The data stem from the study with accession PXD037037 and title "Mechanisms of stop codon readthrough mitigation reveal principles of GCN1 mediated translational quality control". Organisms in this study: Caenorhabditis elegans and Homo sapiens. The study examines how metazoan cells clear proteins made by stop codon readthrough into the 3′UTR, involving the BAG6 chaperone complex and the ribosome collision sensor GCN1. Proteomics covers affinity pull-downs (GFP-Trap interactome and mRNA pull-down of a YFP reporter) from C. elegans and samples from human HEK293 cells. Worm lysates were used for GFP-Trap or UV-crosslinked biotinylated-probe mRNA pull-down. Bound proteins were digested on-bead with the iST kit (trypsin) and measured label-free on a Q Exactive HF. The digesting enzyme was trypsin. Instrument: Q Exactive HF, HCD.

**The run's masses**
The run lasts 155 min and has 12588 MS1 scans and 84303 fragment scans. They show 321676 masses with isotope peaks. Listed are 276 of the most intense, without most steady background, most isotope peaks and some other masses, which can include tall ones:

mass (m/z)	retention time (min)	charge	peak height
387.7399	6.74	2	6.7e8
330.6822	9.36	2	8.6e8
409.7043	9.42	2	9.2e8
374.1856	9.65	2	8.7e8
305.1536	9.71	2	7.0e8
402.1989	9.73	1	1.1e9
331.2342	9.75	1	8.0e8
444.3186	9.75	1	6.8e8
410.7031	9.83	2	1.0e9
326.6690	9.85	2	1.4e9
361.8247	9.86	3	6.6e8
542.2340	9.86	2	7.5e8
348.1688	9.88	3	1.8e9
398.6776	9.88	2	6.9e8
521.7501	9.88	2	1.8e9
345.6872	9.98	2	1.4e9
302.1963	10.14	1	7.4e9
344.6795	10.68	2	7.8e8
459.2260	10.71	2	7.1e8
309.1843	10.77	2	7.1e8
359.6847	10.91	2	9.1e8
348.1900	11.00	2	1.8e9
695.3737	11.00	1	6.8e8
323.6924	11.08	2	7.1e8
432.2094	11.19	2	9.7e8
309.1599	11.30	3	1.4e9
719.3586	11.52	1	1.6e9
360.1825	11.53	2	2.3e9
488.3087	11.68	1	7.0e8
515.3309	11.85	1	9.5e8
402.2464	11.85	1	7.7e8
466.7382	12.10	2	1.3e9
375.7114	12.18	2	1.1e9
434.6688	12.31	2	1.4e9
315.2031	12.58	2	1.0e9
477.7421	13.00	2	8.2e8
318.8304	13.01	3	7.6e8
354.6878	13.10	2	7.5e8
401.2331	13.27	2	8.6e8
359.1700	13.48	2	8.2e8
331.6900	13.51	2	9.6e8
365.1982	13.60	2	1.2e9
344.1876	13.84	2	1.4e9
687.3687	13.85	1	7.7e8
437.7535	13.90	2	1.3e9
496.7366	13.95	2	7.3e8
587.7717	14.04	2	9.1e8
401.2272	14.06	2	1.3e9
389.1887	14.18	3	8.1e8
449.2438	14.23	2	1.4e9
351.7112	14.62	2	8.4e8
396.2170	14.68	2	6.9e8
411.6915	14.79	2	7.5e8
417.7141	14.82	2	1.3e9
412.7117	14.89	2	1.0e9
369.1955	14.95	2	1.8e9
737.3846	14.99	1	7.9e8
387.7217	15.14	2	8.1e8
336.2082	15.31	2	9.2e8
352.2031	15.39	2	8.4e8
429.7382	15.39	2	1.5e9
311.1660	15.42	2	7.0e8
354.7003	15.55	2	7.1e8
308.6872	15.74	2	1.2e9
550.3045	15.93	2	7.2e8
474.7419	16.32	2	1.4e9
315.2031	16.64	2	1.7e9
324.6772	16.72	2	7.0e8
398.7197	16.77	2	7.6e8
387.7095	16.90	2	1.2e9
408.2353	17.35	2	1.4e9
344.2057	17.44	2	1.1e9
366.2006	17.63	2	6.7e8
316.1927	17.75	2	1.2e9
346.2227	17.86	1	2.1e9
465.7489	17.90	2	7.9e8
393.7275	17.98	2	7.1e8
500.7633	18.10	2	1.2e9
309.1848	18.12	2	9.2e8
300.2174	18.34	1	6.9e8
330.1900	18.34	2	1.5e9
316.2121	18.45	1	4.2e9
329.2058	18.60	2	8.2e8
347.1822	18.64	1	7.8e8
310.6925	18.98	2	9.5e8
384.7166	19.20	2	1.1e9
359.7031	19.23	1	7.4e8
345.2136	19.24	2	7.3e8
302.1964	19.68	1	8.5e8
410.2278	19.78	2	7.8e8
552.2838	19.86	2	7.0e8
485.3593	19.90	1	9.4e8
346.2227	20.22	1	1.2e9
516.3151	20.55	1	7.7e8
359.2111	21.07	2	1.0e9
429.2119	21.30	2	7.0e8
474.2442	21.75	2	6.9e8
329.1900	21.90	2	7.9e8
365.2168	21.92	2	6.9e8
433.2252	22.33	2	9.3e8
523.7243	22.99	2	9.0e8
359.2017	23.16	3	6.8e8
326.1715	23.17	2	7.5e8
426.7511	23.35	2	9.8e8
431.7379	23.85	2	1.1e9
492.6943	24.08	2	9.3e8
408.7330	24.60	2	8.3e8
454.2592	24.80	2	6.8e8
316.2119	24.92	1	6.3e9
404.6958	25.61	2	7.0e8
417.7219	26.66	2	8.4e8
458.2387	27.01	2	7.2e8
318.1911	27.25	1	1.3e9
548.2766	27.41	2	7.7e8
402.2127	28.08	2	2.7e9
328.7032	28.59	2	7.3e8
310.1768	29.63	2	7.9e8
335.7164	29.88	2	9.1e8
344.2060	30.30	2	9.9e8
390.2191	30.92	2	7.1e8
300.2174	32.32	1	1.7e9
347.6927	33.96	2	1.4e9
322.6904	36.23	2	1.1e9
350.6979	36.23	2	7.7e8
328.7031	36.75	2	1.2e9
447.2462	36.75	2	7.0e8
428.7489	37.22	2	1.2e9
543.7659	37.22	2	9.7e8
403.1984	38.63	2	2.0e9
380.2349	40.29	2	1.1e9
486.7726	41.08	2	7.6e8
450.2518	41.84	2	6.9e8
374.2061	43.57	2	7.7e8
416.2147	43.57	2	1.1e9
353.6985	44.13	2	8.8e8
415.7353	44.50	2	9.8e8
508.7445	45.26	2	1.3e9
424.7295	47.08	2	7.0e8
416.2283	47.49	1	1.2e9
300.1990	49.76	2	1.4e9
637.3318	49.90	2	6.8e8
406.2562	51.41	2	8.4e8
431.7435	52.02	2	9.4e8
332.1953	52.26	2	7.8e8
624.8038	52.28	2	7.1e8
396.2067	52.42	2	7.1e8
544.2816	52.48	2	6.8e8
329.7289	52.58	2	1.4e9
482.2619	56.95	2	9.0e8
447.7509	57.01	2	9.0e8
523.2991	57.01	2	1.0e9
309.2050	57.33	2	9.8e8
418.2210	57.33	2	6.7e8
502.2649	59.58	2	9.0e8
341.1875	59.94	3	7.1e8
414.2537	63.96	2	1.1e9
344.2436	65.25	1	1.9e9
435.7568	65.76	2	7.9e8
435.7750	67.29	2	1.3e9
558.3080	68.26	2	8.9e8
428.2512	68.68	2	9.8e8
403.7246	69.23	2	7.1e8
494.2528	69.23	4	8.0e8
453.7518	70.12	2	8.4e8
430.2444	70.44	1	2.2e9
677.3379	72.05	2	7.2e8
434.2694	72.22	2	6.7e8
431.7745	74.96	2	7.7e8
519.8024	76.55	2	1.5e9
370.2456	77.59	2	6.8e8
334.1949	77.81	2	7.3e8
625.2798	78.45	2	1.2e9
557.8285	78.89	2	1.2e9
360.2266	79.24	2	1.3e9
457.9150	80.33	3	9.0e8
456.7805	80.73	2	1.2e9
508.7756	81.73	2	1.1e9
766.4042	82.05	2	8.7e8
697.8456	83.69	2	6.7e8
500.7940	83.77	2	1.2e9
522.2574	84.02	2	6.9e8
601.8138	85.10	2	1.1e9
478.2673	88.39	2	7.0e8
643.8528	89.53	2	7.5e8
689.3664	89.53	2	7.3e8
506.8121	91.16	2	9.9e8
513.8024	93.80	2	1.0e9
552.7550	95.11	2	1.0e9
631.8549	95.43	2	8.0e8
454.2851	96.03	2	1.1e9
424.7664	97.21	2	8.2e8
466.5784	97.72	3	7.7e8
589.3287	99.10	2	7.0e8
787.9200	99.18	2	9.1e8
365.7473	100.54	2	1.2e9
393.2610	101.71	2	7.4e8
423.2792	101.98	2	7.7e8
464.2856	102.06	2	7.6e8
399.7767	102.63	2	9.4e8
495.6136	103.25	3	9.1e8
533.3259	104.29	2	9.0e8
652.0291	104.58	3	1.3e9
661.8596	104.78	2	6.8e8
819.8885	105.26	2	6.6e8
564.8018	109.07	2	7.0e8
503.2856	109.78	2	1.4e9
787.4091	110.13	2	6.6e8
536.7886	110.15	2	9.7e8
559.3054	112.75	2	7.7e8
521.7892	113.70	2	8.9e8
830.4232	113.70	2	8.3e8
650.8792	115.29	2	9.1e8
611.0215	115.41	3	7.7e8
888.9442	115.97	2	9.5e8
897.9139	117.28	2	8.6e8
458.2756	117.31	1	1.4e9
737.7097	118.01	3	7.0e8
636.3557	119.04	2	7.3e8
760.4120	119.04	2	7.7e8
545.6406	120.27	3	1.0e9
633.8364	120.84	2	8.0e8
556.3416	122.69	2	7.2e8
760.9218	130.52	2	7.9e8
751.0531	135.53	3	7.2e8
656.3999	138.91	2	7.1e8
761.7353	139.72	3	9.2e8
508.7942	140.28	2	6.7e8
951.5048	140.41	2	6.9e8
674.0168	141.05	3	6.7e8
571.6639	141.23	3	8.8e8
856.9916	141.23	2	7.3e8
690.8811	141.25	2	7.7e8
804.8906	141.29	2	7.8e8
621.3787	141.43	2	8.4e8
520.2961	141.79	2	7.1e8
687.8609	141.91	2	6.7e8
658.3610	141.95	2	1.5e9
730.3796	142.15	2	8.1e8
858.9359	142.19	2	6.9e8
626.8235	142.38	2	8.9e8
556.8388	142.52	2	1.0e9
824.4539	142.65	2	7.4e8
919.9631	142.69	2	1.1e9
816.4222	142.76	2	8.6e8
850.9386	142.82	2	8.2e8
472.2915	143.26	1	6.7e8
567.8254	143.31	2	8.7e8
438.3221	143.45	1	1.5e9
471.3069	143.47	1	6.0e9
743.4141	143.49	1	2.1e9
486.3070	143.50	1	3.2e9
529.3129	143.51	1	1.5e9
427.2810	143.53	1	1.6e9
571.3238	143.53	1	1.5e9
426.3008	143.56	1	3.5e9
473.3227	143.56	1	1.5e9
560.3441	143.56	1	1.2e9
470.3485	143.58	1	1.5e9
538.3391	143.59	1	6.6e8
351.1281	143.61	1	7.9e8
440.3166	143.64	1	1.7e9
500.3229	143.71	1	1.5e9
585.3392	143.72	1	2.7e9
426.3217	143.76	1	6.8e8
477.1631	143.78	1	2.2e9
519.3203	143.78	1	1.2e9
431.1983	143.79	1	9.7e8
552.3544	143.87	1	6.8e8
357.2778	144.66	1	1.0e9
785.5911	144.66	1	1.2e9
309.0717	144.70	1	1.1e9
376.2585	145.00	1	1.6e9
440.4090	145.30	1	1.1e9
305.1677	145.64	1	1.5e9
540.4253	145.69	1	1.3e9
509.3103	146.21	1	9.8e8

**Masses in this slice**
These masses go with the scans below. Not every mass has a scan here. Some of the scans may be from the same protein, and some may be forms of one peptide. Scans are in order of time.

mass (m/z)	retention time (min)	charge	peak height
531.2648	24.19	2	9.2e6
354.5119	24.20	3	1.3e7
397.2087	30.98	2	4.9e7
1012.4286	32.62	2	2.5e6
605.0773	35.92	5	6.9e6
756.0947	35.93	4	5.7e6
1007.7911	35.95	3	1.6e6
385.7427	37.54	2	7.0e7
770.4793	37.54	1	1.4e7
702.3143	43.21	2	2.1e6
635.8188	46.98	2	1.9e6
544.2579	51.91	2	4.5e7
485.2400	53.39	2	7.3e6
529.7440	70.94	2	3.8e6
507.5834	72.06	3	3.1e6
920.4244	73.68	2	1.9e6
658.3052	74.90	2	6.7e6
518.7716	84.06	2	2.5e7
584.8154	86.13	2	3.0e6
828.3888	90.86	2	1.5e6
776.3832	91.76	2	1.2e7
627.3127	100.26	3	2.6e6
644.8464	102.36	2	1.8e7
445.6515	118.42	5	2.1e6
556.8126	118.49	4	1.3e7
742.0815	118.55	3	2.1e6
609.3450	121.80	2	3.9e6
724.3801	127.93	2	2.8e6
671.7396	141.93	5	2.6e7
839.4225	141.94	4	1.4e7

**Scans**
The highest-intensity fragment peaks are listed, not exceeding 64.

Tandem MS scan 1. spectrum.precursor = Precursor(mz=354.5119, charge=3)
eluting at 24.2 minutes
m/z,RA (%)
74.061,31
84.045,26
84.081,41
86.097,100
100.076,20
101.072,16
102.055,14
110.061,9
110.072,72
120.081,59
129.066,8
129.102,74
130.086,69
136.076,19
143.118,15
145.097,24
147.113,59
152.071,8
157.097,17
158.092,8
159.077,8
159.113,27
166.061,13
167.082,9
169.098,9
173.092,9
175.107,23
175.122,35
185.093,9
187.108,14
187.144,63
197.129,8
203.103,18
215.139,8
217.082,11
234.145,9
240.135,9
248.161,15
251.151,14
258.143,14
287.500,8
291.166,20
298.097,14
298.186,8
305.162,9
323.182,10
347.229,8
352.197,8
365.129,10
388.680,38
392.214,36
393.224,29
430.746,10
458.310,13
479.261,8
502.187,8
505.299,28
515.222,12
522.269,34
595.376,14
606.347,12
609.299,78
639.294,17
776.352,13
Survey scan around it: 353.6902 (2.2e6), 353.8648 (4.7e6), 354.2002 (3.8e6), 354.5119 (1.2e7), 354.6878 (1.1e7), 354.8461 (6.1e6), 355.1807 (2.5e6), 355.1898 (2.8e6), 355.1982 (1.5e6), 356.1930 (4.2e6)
Marked peaks: 147.113 (y1), 74.061 (y1^2), 479.261 (y4), 240.135 (y4^2), 639.294 (y5), 776.352 (y6), 388.680 (y6^2), 173.092 (b2), 129.102 (y1-18), 130.086 (y1-17), 258.143 (y2-17), 145.097 (a2), 352.197 (internal TIH), 365.129 (internal C[+57.0215]GF), 502.187 (internal HC[+57.0215]GF), 84.045 (Q-17 immonium), 84.081 (K-17 immonium), 86.097 (L/I immonium), 101.072 (Q immonium), 110.072 (H immonium), 120.081 (F immonium)
Interpretation: ATIHC[+57.0215]GFQK
Certainty: 99%
Could also be: nothing close
From: TransThyretin-Related family domain (ttr-34, A3FPK9)

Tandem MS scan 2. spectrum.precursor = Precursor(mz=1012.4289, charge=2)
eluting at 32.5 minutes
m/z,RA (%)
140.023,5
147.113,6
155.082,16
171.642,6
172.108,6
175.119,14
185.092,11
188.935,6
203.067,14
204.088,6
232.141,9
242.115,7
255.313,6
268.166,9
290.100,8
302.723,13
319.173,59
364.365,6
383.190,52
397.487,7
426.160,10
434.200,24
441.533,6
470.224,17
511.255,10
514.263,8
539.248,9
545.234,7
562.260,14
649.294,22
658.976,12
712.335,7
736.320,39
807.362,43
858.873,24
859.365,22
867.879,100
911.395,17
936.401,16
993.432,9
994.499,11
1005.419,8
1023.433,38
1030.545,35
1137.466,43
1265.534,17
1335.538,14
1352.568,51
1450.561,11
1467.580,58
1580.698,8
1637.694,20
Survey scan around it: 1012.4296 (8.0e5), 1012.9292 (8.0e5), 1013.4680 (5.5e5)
Marked peaks: 175.119 (y1), 232.141 (y2), 319.173 (y3), 434.200 (y4), 562.260 (y5), 649.294 (y6), 736.320 (y7), 807.362 (y8), 936.401 (y9), 1023.433 (y10), 1137.466 (y11), 1265.534 (y12), 1352.568 (y13), 1467.580 (y14), 1580.698 (y15), 1637.694 (y16), 867.879 (y17^2), 911.395 (y18^2), 203.067 (b2), 290.100 (b3), 545.234 (y5-17), 1005.419 (y10-18), 1335.538 (y13-17), 1450.561 (y14-17), 858.873 (y17-18^2), 859.365 (y17-17^2), 426.160 (b5-18), 539.248 (b6-18), 155.082 (internal PG), 185.092 (internal SP), 242.115 (internal SPG), 268.166 (internal PGL), 383.190 (internal PGLD), 470.224 (internal PGLDS)
Interpretation: SDSPGLDSQNSEASSQDSGR
Certainty: 99%
Could also be: nothing close
From: KH domain-containing protein akap-1 (akap-1, Q09285)

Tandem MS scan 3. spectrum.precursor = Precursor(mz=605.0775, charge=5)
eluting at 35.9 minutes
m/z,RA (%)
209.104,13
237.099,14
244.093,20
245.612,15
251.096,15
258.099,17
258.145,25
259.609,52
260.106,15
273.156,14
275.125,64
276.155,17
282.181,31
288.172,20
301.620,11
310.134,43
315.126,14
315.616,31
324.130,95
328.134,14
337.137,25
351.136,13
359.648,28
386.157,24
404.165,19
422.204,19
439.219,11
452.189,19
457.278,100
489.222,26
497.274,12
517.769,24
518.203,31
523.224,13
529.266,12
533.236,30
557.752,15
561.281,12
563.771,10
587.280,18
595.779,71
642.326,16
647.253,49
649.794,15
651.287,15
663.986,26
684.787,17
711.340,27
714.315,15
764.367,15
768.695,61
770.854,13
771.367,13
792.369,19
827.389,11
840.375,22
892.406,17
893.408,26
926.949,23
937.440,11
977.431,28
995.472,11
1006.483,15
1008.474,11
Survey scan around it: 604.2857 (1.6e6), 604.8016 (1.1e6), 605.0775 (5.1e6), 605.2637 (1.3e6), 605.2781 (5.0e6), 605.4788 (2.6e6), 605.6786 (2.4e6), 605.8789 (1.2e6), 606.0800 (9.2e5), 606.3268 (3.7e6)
Marked peaks: 276.155 (y2), 439.219 (y3), 711.340 (y6), 840.375 (y7), 977.431 (y8), 489.222 (y8^2), 557.752 (y9^2), 649.794 (y11^2), 714.315 (y12^2), 770.854 (y13^2), 827.389 (y14^2), 926.949 (y16^2), 995.472 (y17^2), 663.986 (y17^3), 768.695 (y21^3), 792.369 (y22^3), 275.125 (b2), 404.165 (b3), 518.203 (b4), 259.609 (b4^2), 647.253 (b5), 324.130 (b5^2), 359.648 (b6^2), 684.787 (b13^2), 258.145 (y2-18), 386.157 (b3-18), 251.096 (b4-17^2), 315.126 (b5-18^2), 315.616 (b5-17^2), 351.136 (b6-17^2), 209.104 (internal AH), 244.093 (internal EN), 452.189 (internal HENA)
Interpretation: HHENEAGDAAHAQIIESPHHENASYEK
Certainty: 99%
Could also be: nothing close
From: KH domain-containing protein akap-1 (akap-1, Q09285)

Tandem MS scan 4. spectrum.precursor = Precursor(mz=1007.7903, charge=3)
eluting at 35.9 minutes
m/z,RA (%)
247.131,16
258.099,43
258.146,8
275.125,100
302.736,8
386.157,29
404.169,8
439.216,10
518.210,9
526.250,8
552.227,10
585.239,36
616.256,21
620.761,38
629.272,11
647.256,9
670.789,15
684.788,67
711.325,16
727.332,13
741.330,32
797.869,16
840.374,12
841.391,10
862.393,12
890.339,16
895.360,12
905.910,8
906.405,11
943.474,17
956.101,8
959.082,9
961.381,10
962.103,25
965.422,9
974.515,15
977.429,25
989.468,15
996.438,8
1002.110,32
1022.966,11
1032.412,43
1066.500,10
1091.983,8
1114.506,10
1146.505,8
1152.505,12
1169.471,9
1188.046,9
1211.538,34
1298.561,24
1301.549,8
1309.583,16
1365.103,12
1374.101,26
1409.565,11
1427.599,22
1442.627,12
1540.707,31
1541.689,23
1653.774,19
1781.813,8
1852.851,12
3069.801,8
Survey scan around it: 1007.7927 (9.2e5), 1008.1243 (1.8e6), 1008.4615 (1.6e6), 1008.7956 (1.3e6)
Same neutral mass as scan 3, at another charge and at about the same time. Shared peaks include scan 3's b3, b4, b5, b13^2, y3, y6, y7 and y8.
Marked peaks: 439.216 (y3), 526.250 (y4), 711.325 (y6), 840.374 (y7), 977.429 (y8), 1114.506 (y9), 1211.538 (y10), 1298.561 (y11), 1427.599 (y12), 1540.707 (y13), 1653.774 (y14), 1781.813 (y15), 1852.851 (y16), 1066.500 (y19^2), 1188.046 (y22^2), 1309.583 (y24^2), 1374.101 (y25^2), 1442.627 (y26^2), 962.103 (y26^3), 275.125 (b2), 404.169 (b3), 518.210 (b4), 647.256 (b5), 890.339 (b8), 961.381 (b9), 1032.412 (b10), 1169.471 (b11), 585.239 (b11^2), 620.761 (b12^2), 684.788 (b13^2), 741.330 (b14^2), 797.869 (b15^2), 862.393 (b16^2), 905.910 (b17^2), 1022.966 (b19^2), 258.146 (y2-18), 386.157 (b3-18), 1365.103 (b25-17^2), 247.131 (a2), 1002.110 (prec-17^3), 906.405 (b17^2+i)
Interpretation: HHENEAGDAAHAQIIESPHHENASYEK
Certainty: 99%
Could also be: nothing close
From: KH domain-containing protein akap-1 (akap-1, Q09285)

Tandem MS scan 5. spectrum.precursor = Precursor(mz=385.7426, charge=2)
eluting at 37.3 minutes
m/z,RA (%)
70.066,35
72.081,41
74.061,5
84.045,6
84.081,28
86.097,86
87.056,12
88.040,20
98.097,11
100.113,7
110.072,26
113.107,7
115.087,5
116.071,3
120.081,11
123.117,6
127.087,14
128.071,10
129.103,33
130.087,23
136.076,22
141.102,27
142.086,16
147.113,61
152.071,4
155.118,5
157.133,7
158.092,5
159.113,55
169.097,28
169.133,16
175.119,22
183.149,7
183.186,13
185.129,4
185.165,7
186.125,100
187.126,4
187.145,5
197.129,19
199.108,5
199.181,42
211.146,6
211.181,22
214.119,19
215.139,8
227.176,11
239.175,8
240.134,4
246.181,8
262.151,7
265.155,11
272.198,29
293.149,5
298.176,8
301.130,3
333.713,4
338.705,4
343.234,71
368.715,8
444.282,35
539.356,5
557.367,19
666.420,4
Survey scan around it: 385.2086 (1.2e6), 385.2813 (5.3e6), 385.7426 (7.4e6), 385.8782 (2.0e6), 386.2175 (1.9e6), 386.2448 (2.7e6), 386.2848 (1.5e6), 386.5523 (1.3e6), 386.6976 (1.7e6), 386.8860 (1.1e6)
Marked peaks: 147.113 (y1), 246.181 (y2), 343.234 (y3), 444.282 (y4), 557.367 (y5), 214.119 (b2), 129.103 (y1-18), 130.087 (y1-17), 539.356 (y5-18), 87.056 (a1), 186.125 (a2), 169.133 (internal PV-28), 187.145 (internal IT-28), 197.129 (internal PV), 199.108 (internal TP), 215.139 (internal IT), 298.176 (internal TPV), 70.066 (P immonium), 72.081 (V immonium), 74.061 (T immonium), 84.081 (K-17 immonium), 86.097 (L/I immonium), 187.126 (a2+i)
Interpretation: NVITPVK
Certainty: 99%
Could also be: nothing close
From: Pept_C1 domain-containing protein (CELE_R07E3.1, Q21810)

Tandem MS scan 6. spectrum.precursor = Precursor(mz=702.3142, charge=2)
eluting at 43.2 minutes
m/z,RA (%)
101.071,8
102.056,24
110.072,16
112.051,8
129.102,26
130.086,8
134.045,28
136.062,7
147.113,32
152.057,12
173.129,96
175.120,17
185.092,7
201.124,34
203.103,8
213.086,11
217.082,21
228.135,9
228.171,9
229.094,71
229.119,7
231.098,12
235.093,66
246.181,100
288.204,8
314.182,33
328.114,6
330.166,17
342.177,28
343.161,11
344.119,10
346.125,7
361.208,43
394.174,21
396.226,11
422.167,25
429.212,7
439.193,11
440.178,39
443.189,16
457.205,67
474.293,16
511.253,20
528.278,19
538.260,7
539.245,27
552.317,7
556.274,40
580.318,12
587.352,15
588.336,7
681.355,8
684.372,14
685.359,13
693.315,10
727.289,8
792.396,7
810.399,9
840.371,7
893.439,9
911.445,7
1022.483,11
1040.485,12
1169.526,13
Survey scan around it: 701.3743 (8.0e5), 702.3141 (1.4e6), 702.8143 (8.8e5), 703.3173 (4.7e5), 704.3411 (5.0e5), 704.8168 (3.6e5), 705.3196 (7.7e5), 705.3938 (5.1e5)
Marked peaks: 134.045 (y1), 235.093 (y2), 201.124 (b2), 330.166 (b3), 681.355 (b6), 810.399 (b7), 911.445 (b8), 1040.485 (b9), 1169.526 (b10), 217.082 (y2-18), 346.125 (y3-18), 792.396 (b7-18), 893.439 (b8-18), 1022.483 (b9-18), 173.129 (a2), 693.315 (prec-18^2), 102.056 (E immonium), 110.072 (H immonium)
Interpretation: TVEIHTETEETD
Certainty: 99%
Could also be: nothing close
From: KH domain-containing protein akap-1 (akap-1, Q09285)

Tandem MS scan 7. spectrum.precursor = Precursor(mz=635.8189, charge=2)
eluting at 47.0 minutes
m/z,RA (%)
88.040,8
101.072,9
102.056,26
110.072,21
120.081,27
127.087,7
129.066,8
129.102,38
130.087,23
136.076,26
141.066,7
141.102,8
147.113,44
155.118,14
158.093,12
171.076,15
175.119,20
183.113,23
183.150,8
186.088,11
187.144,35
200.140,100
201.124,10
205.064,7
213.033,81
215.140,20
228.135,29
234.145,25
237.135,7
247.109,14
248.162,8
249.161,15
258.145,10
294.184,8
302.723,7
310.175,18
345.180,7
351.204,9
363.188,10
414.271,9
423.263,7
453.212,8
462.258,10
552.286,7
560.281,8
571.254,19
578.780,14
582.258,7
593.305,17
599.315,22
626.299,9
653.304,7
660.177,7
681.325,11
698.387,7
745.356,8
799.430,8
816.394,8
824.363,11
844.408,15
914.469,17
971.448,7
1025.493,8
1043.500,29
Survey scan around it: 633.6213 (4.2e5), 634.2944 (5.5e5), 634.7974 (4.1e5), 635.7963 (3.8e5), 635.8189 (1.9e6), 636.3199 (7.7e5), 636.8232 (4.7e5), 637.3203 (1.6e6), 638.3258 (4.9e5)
Marked peaks: 147.113 (y1), 234.145 (y2), 363.188 (y3), 462.258 (y4), 599.315 (y5), 698.387 (y6), 799.430 (y7), 914.469 (y8), 1043.500 (y9), 228.135 (b2), 129.102 (y1-18), 130.087 (y1-17), 345.180 (y3-18), 1025.493 (y9-18), 200.140 (a2), 453.212 (internal DTVH), 88.040 (D immonium), 102.056 (E immonium), 110.072 (H immonium)
Interpretation: NLEDTVHVESK
Certainty: 99%
Could also be: nothing close
From: Protein tweety homolog 1 (ttyh-1, Q20332)

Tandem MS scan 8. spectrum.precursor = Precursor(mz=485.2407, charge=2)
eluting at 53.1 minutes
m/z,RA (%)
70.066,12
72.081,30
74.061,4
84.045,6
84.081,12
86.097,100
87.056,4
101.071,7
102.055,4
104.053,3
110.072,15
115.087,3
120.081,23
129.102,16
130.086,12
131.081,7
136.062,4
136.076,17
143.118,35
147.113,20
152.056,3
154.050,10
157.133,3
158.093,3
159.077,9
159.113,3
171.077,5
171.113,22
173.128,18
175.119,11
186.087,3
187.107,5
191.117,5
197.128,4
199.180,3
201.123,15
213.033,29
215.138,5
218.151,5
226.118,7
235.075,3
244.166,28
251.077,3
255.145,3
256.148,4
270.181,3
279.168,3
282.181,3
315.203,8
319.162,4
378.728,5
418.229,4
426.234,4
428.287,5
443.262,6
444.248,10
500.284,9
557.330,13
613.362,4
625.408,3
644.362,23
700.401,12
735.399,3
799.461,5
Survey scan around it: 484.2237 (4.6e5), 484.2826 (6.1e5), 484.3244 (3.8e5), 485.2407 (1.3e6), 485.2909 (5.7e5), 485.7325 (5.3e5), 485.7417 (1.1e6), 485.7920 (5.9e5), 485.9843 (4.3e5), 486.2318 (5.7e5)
Marked peaks: 147.113 (y1), 319.162 (y3), 418.229 (y4), 735.399 (y7), 235.075 (b2), 129.102 (y1-18), 130.086 (y1-17), 171.077 (b2-64), 72.081 (V immonium), 84.081 (K-17 immonium), 104.053 (M immonium), 120.081 (F immonium)
Interpretation: SM[+15.9949]FAVVGDK
Certainty: 98%
Could also be: nothing close
From: RNA cytidine acetyltransferase (nath-10, O01757)

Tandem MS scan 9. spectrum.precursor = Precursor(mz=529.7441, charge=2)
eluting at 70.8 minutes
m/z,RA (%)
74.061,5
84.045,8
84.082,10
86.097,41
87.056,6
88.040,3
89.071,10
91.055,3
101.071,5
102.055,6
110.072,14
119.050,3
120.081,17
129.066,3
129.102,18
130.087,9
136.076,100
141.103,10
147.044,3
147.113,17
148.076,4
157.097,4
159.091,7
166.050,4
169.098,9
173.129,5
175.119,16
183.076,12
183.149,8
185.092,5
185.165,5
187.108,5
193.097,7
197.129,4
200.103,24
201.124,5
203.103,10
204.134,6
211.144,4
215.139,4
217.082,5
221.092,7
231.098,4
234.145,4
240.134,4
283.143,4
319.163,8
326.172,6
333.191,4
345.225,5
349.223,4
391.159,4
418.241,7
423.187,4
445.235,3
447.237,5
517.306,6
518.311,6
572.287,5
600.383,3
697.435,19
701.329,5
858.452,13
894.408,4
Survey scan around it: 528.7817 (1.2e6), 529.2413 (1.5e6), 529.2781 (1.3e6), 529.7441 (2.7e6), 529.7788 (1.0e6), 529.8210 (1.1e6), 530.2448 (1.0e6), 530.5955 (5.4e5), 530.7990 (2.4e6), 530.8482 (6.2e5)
Marked peaks: no ion series assigned
Interpretation: unassigned

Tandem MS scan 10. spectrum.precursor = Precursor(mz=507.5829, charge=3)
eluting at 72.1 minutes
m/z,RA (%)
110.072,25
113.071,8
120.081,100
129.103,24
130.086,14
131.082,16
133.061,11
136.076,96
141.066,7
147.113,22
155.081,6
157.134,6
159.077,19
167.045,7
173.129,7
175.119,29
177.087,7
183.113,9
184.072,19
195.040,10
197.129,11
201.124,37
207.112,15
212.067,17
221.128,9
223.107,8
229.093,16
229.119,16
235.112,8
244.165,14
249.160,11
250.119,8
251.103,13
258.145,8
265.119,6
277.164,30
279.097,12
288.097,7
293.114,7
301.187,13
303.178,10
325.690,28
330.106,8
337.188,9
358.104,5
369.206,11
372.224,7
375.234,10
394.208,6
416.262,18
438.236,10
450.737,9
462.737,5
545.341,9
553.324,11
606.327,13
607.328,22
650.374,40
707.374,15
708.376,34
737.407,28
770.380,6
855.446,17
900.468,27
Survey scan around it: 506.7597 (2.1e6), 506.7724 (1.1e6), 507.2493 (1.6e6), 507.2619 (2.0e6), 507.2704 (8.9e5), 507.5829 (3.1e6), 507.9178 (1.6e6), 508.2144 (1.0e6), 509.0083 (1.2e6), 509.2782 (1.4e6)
Marked peaks: 175.119 (y1), 303.178 (y2), 416.262 (y3), 553.324 (y4), 277.164 (y4^2), 650.374 (y5), 325.690 (y5^2), 737.407 (y6), 369.206 (y6^2), 900.468 (y7), 450.737 (y7^2), 229.093 (b2), 212.067 (b2-17), 110.072 (H immonium), 136.076 (Y immonium)
Interpretation: NNYDIYSPHLQR via the M+1 peak
Certainty: 99%
Could also be: nothing close
From: Phytoene synthase (B0334.5, Q17477)

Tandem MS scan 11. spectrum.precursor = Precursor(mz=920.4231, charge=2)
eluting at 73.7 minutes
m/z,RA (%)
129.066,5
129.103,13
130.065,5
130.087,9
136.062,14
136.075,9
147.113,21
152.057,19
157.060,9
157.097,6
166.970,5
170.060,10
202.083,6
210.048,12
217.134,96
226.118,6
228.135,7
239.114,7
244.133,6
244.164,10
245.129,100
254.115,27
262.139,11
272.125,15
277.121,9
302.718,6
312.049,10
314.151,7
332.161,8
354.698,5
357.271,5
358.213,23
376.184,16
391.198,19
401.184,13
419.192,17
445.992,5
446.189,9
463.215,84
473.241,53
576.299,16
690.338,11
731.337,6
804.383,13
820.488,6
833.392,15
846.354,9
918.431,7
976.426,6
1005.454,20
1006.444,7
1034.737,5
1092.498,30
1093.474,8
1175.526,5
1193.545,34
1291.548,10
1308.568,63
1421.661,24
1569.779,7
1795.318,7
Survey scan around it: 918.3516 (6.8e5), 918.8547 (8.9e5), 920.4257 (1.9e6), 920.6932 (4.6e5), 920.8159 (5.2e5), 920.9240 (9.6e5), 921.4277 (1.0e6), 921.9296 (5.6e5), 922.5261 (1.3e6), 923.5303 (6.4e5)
Marked peaks: 147.113 (y1), 262.139 (y2), 376.184 (y3), 463.215 (y4), 576.299 (y5), 690.338 (y6), 804.383 (y7), 918.431 (y8), 1005.454 (y9), 1092.498 (y10), 1193.545 (y11), 1308.568 (y12), 1421.661 (y13), 833.392 (y15^2), 272.125 (b3), 419.192 (b4), 129.103 (y1-18), 130.087 (y1-17), 446.189 (y4-17), 1175.526 (y11-18), 1291.548 (y12-17), 157.060 (b2-18), 254.115 (b3-18), 401.184 (b4-18), 244.133 (a3), 391.198 (a4), 202.083 (internal SN), 217.134 (internal PF-28), 228.135 (internal NI), 245.129 (internal PF), 314.151 (internal SPF-18), 332.161 (internal SPF), 358.213 (internal PFL), 473.241 (internal PFLD)
Interpretation: SSPFLDTSSNNNISNDK
Certainty: 99%
Could also be: nothing close
From: Phytoene synthase (B0334.5, Q17477)

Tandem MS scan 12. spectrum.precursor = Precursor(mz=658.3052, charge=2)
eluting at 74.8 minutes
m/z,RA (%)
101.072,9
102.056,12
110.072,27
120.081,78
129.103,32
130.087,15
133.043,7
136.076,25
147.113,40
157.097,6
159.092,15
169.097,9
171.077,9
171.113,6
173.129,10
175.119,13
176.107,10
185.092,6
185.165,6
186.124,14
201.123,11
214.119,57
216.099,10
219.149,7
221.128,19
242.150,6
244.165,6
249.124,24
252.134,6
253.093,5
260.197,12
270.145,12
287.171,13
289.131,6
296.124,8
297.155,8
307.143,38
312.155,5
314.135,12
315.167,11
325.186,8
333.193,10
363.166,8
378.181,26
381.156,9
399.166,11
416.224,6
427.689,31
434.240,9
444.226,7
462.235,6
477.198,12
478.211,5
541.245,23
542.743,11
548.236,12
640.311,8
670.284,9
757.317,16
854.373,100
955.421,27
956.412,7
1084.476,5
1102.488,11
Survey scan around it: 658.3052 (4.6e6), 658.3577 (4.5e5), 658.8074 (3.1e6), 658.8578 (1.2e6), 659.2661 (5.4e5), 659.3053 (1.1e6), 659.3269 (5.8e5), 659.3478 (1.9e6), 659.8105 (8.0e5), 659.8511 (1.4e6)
Marked peaks: 147.113 (y1), 307.143 (y2), 378.181 (y3), 541.245 (y4), 670.284 (y5), 757.317 (y6), 854.373 (y7), 427.689 (y7^2), 955.421 (y8), 478.211 (y8^2), 1102.488 (y9), 214.119 (b3), 462.235 (b5), 129.103 (y1-18), 130.087 (y1-17), 289.131 (y2-18), 1084.476 (y9-18), 542.743 (y9-18^2), 444.226 (b5-18), 186.124 (a3), 434.240 (a5), 157.097 (internal GV), 185.092 (internal PS), 221.128 (internal FT-28), 249.124 (internal FT), 296.124 (internal PSE-18), 314.135 (internal PSE), 477.198 (internal PSEY), 548.236 (internal PSEYA), 102.056 (E immonium), 120.081 (F immonium), 133.043 (C(cam) immonium), 136.076 (Y immonium)
Interpretation: GGVFTPSEYAC[+57.0215]K
Certainty: 99%
Could also be: nothing close
From: Pept_C1 domain-containing protein (CELE_R07E3.1, Q21810)

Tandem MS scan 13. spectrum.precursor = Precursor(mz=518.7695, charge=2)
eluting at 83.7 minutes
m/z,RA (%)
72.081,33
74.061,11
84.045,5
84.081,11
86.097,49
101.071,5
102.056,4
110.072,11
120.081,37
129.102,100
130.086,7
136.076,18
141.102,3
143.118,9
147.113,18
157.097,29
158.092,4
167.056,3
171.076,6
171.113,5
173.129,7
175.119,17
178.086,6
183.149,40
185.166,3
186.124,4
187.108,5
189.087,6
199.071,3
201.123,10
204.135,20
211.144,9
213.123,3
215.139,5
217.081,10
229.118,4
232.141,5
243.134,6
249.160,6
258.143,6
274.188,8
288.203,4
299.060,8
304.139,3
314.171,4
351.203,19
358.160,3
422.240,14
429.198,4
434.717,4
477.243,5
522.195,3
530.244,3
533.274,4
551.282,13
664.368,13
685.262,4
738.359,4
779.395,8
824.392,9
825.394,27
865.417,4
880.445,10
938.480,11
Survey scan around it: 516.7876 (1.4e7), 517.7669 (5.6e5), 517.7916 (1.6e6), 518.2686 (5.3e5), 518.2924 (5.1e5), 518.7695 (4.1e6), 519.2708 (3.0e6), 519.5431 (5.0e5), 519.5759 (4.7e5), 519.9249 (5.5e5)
Marked peaks: 147.113 (y1), 204.135 (y2), 351.203 (y3), 422.240 (y4), 551.282 (y5), 664.368 (y6), 779.395 (y7), 880.445 (y8), 157.097 (b2), 258.143 (b3), 130.086 (y1-17), 186.124 (y2-18), 187.108 (y2-17), 533.274 (y5-18), 129.102 (a2), 173.129 (internal VT-28), 189.087 (internal TD-28), 199.071 (internal TD-18), 201.123 (internal VT), 215.139 (internal IE-28), 217.081 (internal TD), 229.118 (internal DI), 243.134 (internal IE), 314.171 (internal IEA), 358.160 (internal DIE), 429.198 (internal DIEA), 72.081 (V immonium), 74.061 (T immonium), 84.045 (E-18 immonium), 84.081 (K-17 immonium), 86.097 (L/I immonium), 102.056 (E immonium), 120.081 (F immonium)
Interpretation: GVTDIEAFGK
Certainty: 99%
Could also be: nothing close
From: Vacuolar protein sorting-associated protein 35 (F59G1.3, A1X3T7)

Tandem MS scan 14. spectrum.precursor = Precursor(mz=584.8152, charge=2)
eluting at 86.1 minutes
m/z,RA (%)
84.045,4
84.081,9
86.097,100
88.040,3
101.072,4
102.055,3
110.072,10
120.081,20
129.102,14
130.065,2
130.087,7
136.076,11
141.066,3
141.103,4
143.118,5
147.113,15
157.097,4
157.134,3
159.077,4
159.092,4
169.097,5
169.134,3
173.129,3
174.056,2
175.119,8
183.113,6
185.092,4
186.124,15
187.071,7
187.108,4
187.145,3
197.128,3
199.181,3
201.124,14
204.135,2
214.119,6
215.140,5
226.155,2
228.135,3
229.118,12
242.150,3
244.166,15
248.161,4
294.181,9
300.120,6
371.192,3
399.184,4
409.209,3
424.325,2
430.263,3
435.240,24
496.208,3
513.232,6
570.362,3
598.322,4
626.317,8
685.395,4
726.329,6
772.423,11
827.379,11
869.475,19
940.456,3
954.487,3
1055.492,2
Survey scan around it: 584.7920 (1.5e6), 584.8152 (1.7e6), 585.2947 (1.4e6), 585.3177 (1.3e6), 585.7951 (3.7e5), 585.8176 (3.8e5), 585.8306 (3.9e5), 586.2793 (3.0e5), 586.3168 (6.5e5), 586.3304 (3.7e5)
Marked peaks: 147.113 (y1), 244.166 (y2), 570.362 (y5), 685.395 (y6), 772.423 (y7), 869.475 (y8), 435.240 (y8^2), 187.071 (b2), 129.102 (y1-18), 130.087 (y1-17), 226.155 (y2-18), 159.077 (a2), 157.097 (internal PS-28), 185.092 (internal PS), 186.124 (internal VN-28), 214.119 (internal VN), 228.135 (internal NL), 300.120 (internal PSD), 513.232 (internal PSDVN), 626.317 (internal PSDVNL), 84.081 (K-17 immonium), 86.097 (L/I immonium), 88.040 (D immonium)
Interpretation: ADIPSDVNLPK
Certainty: 99%
Could also be: nothing close
From: C3HC-type domain-containing protein (npp-27, Q9GYR0)
Likely co-fragmented peptide: LDITSTEDFK/2 at m/z 584.79, with 229.118 (b2), 294.181 (y2), 409.209 (y3), 726.329 (y6), 827.379 (y7), 1055.492 (y9)

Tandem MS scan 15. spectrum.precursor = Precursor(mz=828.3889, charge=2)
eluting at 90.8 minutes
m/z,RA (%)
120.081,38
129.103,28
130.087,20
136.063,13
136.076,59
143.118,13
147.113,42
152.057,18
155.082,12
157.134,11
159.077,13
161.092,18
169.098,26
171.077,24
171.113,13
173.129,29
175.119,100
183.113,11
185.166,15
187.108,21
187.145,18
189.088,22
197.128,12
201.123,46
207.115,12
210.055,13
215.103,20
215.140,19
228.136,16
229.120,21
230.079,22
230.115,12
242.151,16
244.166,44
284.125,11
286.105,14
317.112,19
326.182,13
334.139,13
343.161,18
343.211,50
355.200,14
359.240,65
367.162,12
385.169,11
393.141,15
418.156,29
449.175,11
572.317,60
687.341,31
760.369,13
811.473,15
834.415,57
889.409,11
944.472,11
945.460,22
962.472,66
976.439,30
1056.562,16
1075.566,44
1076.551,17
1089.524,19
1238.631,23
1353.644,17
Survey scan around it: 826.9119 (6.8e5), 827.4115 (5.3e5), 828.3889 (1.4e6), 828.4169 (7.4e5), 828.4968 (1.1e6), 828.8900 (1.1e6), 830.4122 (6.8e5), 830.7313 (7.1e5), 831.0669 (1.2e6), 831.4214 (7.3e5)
Marked peaks: 175.119 (y1), 343.211 (y3), 572.317 (y5), 687.341 (y6), 834.415 (y7), 962.472 (y8), 1075.566 (y9), 1238.631 (y10), 1353.644 (y11), 189.088 (b2), 418.156 (b4), 326.182 (y3-17), 944.472 (y8-18), 945.460 (y8-17), 171.077 (b2-18), 286.105 (b3-17), 161.092 (a2), 169.098 (internal PA), 230.079 (internal ND), 230.115 (internal TQ), 242.151 (internal LQ), 317.112 (internal SND), 393.141 (internal NDY), 120.081 (F immonium), 136.076 (Y immonium)
Interpretation: TSNDYLQFDTQPAR
Certainty: 99%
Could also be: nothing close
From: Uncharacterized protein T07A5.1 (T07A5.1, Q10044)

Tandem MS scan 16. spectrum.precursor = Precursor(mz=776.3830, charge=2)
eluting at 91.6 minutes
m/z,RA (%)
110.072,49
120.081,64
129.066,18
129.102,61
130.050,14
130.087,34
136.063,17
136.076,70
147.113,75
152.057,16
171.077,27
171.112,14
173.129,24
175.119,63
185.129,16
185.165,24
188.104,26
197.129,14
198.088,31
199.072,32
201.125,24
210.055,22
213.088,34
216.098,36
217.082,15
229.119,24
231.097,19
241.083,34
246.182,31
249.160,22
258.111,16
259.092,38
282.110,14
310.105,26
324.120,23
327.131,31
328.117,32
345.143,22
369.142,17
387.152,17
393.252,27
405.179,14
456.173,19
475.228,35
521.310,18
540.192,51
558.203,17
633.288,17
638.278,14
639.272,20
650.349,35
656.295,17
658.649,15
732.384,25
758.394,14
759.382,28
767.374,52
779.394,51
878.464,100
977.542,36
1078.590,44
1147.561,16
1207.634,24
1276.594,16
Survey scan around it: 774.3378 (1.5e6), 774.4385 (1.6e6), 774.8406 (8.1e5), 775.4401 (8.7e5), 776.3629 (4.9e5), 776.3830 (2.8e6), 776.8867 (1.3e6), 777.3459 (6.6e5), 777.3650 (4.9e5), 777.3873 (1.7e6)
Marked peaks: 147.113 (y1), 246.182 (y2), 393.252 (y3), 521.310 (y4), 650.349 (y5), 779.394 (y6), 878.464 (y7), 977.542 (y8), 1078.590 (y9), 1207.634 (y10), 216.098 (b2), 345.143 (b3), 129.102 (y1-18), 130.087 (y1-17), 198.088 (b2-18), 199.072 (b2-17), 327.131 (b3-18), 328.117 (b3-17), 456.173 (b4-18), 558.203 (b5-17), 656.295 (b6-18), 188.104 (a2), 767.374 (prec-18^2), 173.129 (internal TV-28), 201.125 (internal TV), 213.088 (internal ET-18), 217.082 (internal SE), 229.119 (internal VE), 231.097 (internal ET), 241.083 (internal EE-18), 258.111 (internal EQ), 259.092 (internal EE), 369.142 (internal EEQ-18), 387.152 (internal EEQ), 405.179 (internal EQF), 120.081 (F immonium)
Interpretation: QSEETVVEEQFVK
Certainty: 99%
Could also be: nothing close
From: KH domain-containing protein akap-1 (akap-1, Q09285)

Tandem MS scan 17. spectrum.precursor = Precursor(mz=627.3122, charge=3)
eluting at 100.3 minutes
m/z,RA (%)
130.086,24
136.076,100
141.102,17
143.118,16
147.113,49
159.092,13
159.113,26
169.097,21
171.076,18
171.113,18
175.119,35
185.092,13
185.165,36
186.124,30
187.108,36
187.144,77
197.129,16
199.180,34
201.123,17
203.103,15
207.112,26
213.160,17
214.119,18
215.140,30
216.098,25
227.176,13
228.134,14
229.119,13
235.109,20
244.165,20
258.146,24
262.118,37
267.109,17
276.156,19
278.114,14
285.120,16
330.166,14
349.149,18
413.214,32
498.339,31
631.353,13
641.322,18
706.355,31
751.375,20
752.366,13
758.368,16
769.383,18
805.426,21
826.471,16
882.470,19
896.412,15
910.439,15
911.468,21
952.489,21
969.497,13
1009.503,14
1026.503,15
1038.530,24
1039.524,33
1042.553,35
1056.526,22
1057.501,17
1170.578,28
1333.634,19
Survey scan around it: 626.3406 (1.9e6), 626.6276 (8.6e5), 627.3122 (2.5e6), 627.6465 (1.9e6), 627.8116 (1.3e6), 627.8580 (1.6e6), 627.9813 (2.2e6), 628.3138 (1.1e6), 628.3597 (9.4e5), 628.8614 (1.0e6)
Marked peaks: 147.113 (y1), 276.156 (y2), 413.214 (y3), 207.112 (y3^2), 641.322 (y5), 769.383 (y6), 882.470 (y7), 969.497 (y8), 1056.526 (y9), 1170.578 (y10), 1333.634 (y11), 187.108 (b2), 130.086 (y1-17), 258.146 (y2-18), 751.375 (y6-18), 752.366 (y6-17), 952.489 (y8-17), 1038.530 (y9-18), 1039.524 (y9-17), 169.097 (b2-18), 159.113 (a2), 186.124 (internal NV-28), 201.123 (internal SL), 214.119 (internal NV), 229.119 (internal DI), 235.109 (internal SF), 262.118 (internal FN), 267.109 (internal HE), 278.114 (internal YN), 349.149 (internal SFN), 136.076 (Y immonium)
Interpretation: VSFNVYNSSLQDIHEK
Certainty: 99%
Could also be: nothing close
From: C3HC-type domain-containing protein (npp-27, Q9GYR0)

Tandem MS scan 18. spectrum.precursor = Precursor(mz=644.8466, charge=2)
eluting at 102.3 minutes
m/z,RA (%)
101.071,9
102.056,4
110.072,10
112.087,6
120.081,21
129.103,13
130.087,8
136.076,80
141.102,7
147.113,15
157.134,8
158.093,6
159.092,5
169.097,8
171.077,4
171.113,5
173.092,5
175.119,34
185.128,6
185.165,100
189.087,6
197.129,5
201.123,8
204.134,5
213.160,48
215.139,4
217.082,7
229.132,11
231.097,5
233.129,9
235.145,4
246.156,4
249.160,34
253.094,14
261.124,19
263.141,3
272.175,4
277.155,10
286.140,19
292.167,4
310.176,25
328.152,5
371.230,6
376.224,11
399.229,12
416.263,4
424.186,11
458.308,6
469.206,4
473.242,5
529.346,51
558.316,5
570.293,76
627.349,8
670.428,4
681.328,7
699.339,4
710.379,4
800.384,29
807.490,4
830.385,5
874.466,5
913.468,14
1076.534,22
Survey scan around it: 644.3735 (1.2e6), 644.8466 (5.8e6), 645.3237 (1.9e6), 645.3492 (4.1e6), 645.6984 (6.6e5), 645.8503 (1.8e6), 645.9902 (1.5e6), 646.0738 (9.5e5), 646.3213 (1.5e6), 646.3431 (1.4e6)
Marked peaks: 147.113 (y1), 310.176 (y2), 473.242 (y3), 570.293 (y4), 699.339 (y5), 800.384 (y6), 913.468 (y7), 1076.534 (y8), 213.160 (b2), 376.224 (b3), 129.103 (y1-18), 130.087 (y1-17), 292.167 (y2-18), 681.328 (y5-18), 185.165 (a2), 197.129 (internal IT-18), 215.139 (internal IT), 231.097 (internal TE), 233.129 (internal PY-28), 235.145 (internal VY-28), 249.160 (internal YI-28), 261.124 (internal PY), 263.141 (internal VY), 277.155 (internal YI), 328.152 (internal TEP), 424.186 (internal PYY), 102.056 (E immonium), 136.076 (Y immonium)
Interpretation: LVYITEPYYK
Certainty: 99%
Could also be: nothing close
From: Probable 5-hydroxyisourate hydrolase R09H10.3 (R09H10.3, Q21882)

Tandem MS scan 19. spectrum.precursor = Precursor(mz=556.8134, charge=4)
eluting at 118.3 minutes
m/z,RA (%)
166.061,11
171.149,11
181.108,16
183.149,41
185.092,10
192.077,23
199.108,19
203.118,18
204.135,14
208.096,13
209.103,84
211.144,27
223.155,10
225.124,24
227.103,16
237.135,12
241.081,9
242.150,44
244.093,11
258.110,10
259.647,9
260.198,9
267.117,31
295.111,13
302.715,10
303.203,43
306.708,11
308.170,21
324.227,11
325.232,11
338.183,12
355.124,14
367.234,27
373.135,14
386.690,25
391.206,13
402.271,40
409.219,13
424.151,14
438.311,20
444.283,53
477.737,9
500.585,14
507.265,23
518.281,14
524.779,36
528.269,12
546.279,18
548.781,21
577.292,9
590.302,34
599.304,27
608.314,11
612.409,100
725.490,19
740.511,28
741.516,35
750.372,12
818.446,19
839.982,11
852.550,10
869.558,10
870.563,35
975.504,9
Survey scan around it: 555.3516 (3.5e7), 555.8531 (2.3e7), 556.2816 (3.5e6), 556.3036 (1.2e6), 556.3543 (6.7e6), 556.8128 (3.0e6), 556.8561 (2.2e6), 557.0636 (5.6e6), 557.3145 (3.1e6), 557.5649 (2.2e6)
Marked peaks: 303.203 (y3), 402.271 (y4), 612.409 (y6), 306.708 (y6^2), 725.490 (y7), 839.982 (y15^2), 209.103 (b2), 308.170 (b3), 409.219 (b4), 546.279 (b5), 386.690 (b7^2), 507.265 (b9^2), 608.314 (b11^2), 750.372 (b13^2), 500.585 (b13^3), 391.206 (b4-18), 528.269 (b5-18), 548.781 (b10-18^2), 599.304 (b11-18^2), 181.108 (a2), 518.281 (a5), 324.227 (internal LPI), 338.183 (internal HVT), 367.234 (internal PIVG)
Interpretation: AHVTHPELQTTFHLPIVGVK
Certainty: 99%
Could also be: nothing close
From: Ribosome biogenesis protein NSA2 homolog (CELE_W09C5.1, G5EFH0)

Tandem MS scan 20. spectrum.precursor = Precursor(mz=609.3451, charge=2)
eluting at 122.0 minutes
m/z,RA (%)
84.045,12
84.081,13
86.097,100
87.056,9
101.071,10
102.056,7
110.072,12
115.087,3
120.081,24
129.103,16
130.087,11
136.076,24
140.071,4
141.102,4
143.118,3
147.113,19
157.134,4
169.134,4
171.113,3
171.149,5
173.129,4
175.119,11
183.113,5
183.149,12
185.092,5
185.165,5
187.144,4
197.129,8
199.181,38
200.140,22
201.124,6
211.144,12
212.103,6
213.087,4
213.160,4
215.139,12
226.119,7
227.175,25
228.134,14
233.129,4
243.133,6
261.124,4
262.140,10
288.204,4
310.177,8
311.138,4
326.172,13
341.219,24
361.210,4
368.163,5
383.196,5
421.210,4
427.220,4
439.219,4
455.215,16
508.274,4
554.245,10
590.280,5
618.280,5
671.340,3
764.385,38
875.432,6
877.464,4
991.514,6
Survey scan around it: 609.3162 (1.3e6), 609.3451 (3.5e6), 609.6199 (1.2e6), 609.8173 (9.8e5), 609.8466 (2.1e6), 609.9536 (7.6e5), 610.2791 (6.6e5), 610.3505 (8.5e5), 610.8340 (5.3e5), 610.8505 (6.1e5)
Marked peaks: 147.113 (y1), 310.177 (y2), 439.219 (y3), 554.245 (y4), 764.385 (y6), 877.464 (y7), 991.514 (y8), 227.175 (b2), 341.219 (b3), 129.103 (y1-18), 130.087 (y1-17), 421.210 (y3-18), 199.181 (a2), 183.149 (internal IP-28), 200.140 (internal LN-28), 211.144 (internal IP), 228.134 (internal LN), 326.172 (internal PID), 455.215 (internal PIDE), 618.280 (internal PIDEY), 84.045 (E-18 immonium), 84.081 (K-17 immonium), 86.097 (L/I immonium), 87.056 (N immonium), 102.056 (E immonium), 136.076 (Y immonium)
Interpretation: LLNIPIDEYK
Certainty: 99%
Could also be: nothing close
From: Vacuolar protein sorting-associated protein 35 (F59G1.3, A1X3T7)

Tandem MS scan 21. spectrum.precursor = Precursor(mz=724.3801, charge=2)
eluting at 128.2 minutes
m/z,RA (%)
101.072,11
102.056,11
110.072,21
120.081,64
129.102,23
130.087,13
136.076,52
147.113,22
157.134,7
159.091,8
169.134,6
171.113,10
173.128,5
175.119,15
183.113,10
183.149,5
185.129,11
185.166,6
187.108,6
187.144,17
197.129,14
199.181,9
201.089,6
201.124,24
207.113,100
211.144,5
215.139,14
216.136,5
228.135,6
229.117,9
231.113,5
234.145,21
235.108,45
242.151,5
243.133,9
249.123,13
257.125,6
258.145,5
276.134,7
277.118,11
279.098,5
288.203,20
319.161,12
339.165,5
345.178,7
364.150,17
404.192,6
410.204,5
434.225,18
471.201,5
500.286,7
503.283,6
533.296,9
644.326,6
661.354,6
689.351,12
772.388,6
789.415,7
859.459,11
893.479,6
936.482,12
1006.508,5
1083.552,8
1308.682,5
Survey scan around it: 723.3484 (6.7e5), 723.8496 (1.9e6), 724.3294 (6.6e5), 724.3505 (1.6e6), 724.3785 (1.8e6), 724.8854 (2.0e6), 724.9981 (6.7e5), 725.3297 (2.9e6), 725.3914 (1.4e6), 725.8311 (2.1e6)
Marked peaks: no ion series assigned
Interpretation: not identified
Part of the spectrum fits: SFEFFQQVAESK/2 at m/z 723.85, with 147.113 (y1), 234.145 (y2), 235.108 (b2), 364.150 (b3), 434.225 (y4), 533.296 (y5), 661.354 (y6), 789.415 (y7), 936.482 (y8), 1083.552 (y9)

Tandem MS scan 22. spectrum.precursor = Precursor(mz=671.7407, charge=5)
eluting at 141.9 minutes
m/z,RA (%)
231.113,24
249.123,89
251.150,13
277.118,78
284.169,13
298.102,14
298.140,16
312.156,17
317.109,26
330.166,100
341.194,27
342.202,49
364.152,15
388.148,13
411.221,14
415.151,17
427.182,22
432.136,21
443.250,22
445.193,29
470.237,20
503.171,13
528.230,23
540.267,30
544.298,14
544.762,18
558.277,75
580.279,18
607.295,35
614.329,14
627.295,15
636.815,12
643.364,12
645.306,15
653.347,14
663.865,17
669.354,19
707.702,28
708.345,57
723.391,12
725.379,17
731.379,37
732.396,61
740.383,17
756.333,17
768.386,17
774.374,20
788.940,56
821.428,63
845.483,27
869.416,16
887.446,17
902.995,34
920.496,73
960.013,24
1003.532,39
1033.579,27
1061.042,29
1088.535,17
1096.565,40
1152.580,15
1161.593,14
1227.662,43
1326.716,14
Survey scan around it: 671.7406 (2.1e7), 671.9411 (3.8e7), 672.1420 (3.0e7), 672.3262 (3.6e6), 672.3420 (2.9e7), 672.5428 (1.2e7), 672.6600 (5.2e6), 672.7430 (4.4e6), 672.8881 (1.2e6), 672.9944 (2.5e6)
Marked peaks: 284.169 (y2), 341.194 (y3), 470.237 (y4), 607.295 (y5), 708.345 (y6), 821.428 (y7), 411.221 (y7^2), 920.496 (y8), 1033.579 (y9), 1227.662 (y11), 614.329 (y11^2), 1326.716 (y12), 663.865 (y12^2), 732.396 (y13^2), 788.940 (y14^2), 845.483 (y15^2), 902.995 (y16^2), 960.013 (y17^2), 1003.532 (y18^2), 669.354 (y18^3), 1061.042 (y19^2), 707.702 (y19^3), 1096.565 (y20^2), 731.379 (y20^3), 330.166 (b3), 443.250 (b4), 558.277 (b5), 723.391 (y13-18^2), 1152.580 (y21-17^2), 312.156 (b3-18), 540.267 (b5-18), 653.347 (b6-18), 740.383 (b7-18), 249.123 (internal EF-28), 251.150 (internal LH), 277.118 (internal EF), 317.109 (internal DSN), 342.202 (internal DII), 364.152 (internal SEF), 388.148 (internal ADSN), 432.136 (internal DSND), 445.193 (internal DLSE)
Interpretation: TDIIDLSEFEADSNDILHVGHIVLTHEGHK
Certainty: 99%
Could also be: nothing close
From: TransThyretin-Related family domain (ttr-34, A3FPK9)

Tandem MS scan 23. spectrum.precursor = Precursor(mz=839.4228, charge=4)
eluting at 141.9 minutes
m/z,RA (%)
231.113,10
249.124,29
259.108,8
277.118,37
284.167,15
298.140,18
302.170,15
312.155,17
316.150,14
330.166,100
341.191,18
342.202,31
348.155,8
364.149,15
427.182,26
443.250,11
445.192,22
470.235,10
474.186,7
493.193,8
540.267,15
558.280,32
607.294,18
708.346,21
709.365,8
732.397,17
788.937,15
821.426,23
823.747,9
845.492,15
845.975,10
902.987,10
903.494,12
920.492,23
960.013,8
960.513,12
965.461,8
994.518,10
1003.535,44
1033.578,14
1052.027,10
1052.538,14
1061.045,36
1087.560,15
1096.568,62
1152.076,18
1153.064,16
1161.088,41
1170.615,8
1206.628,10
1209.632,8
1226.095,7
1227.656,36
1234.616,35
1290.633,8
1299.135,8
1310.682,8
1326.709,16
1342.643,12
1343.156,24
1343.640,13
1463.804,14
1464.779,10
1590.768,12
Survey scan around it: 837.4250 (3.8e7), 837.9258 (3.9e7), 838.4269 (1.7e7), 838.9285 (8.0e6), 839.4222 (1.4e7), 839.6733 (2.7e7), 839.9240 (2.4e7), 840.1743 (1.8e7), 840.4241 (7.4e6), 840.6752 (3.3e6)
The same neutral mass as scan 22, in a different charge state and at about the same time. Shared peaks include that scan's y13^2, y14^2, y15^2, y16^2, y17^2, y18^2, y19^2 and y20^2.
Marked peaks: 284.167 (y2), 341.191 (y3), 470.235 (y4), 607.294 (y5), 708.346 (y6), 821.426 (y7), 920.492 (y8), 1033.578 (y9), 1170.615 (y10), 1227.656 (y11), 1326.709 (y12), 1463.804 (y13), 732.397 (y13^2), 788.937 (y14^2), 845.492 (y15^2), 902.987 (y16^2), 960.013 (y17^2), 1003.535 (y18^2), 1061.045 (y19^2), 1096.568 (y20^2), 1161.088 (y21^2), 1234.616 (y22^2), 1299.135 (y23^2), 1342.643 (y24^2), 330.166 (b3), 443.250 (b4), 558.280 (b5), 1209.632 (y11-18), 994.518 (y18-18^2), 1052.027 (y19-18^2), 1052.538 (y19-17^2), 1087.560 (y20-18^2), 1152.076 (y21-18^2), 1226.095 (y22-17^2), 1290.633 (y23-17^2), 312.155 (b3-18), 540.267 (b5-18), 302.170 (a3), 249.124 (internal EF-28), 259.108 (internal EF-18), 277.118 (internal EF), 298.140 (internal DLS-18), 316.150 (internal DLS), 342.202 (internal DII), 348.155 (internal FEA), 364.149 (internal SEF), 445.192 (internal DLSE), 493.193 (internal SEFE), 903.494 (y16^2+i), 960.513 (y17^2+i), 1343.156 (y24^2+i)
Interpretation: TDIIDLSEFEADSNDILHVGHIVLTHEGHK
Certainty: 99%
Could also be: nothing close
From: TransThyretin-Related family domain (ttr-34, A3FPK9)

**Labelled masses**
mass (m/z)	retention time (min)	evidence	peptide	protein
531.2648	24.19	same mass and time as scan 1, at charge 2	ATIHC[+57.0215]GFQK	ttr-34
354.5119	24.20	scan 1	ATIHC[+57.0215]GFQK	ttr-34
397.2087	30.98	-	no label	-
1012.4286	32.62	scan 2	SDSPGLDSQNSEASSQDSGR	akap-1
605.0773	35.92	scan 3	HHENEAGDAAHAQIIESPHHENASYEK	akap-1
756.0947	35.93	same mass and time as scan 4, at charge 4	HHENEAGDAAHAQIIESPHHENASYEK	akap-1
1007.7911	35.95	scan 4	HHENEAGDAAHAQIIESPHHENASYEK	akap-1
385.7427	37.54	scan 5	NVITPVK	Pept_C1 domain-containing protein (Q21810)
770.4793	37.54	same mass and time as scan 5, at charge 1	NVITPVK	Pept_C1 domain-containing protein (Q21810)
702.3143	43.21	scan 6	TVEIHTETEETD	akap-1
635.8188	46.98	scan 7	NLEDTVHVESK	ttyh-1
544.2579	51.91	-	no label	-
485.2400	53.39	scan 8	SM[+15.9949]FAVVGDK	nath-10
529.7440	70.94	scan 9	no label	-
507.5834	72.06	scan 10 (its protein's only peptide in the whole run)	NNYDIYSPHLQR via the M+1 peak	Phytoene synthase (Q17477) (rests on one peptide)
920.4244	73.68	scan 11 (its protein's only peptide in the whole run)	SSPFLDTSSNNNISNDK	Phytoene synthase (Q17477) (rests on one peptide)
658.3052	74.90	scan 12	GGVFTPSEYAC[+57.0215]K	Pept_C1 domain-containing protein (Q21810)
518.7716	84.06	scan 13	GVTDIEAFGK	F59G1.3
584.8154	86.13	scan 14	ADIPSDVNLPK	npp-27
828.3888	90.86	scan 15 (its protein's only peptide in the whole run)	TSNDYLQFDTQPAR	T07A5.1 (rests on one peptide)
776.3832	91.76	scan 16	QSEETVVEEQFVK	akap-1
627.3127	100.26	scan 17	VSFNVYNSSLQDIHEK	npp-27
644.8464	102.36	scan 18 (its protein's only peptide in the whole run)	LVYITEPYYK	R09H10.3 (rests on one peptide)
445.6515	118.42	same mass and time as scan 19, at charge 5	AHVTHPELQTTFHLPIVGVK	Ribosome biogenesis protein NSA2 homolog (G5EFH0)
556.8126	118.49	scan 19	AHVTHPELQTTFHLPIVGVK	Ribosome biogenesis protein NSA2 homolog (G5EFH0)
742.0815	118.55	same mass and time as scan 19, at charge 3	AHVTHPELQTTFHLPIVGVK	Ribosome biogenesis protein NSA2 homolog (G5EFH0)
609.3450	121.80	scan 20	LLNIPIDEYK	F59G1.3
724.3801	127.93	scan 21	no label	-
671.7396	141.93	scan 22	TDIIDLSEFEADSNDILHVGHIVLTHEGHK	ttr-34
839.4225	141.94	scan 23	TDIIDLSEFEADSNDILHVGHIVLTHEGHK	ttr-34

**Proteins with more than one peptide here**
- Scans 1, 22 and 23: 2 peptides of TransThyretin-Related family domain (ttr-34, A3FPK9). These scans cover residues 22-30 and 98-127 of its 132 residues.
- Scans 2, 3, 4, 6 and 16: 4 peptides of KH domain-containing protein akap-1 (akap-1, Q09285). These scans cover residues 225-236, 289-301 and 462-508 of its 867 residues.
- Scans 5 and 12: 2 peptides of Pept_C1 domain-containing protein (CELE_R07E3.1, Q21810). These scans cover residues 196-202 and 330-341 of its 402 residues.
- Scans 10 and 11: 2 peptides of Phytoene synthase (B0334.5, Q17477). These scans cover residues 78-94 and 391-402 of its 420 residues.
- Scans 13 and 20: 2 peptides of Vacuolar protein sorting-associated protein 35 (F59G1.3, A1X3T7). These scans cover residues 406-415 and 423-432 of its 826 residues.
- Scans 14 and 17: 2 peptides of C3HC-type domain-containing protein (npp-27, Q9GYR0). These scans cover residues 108-123 and 172-182 of its 297 residues.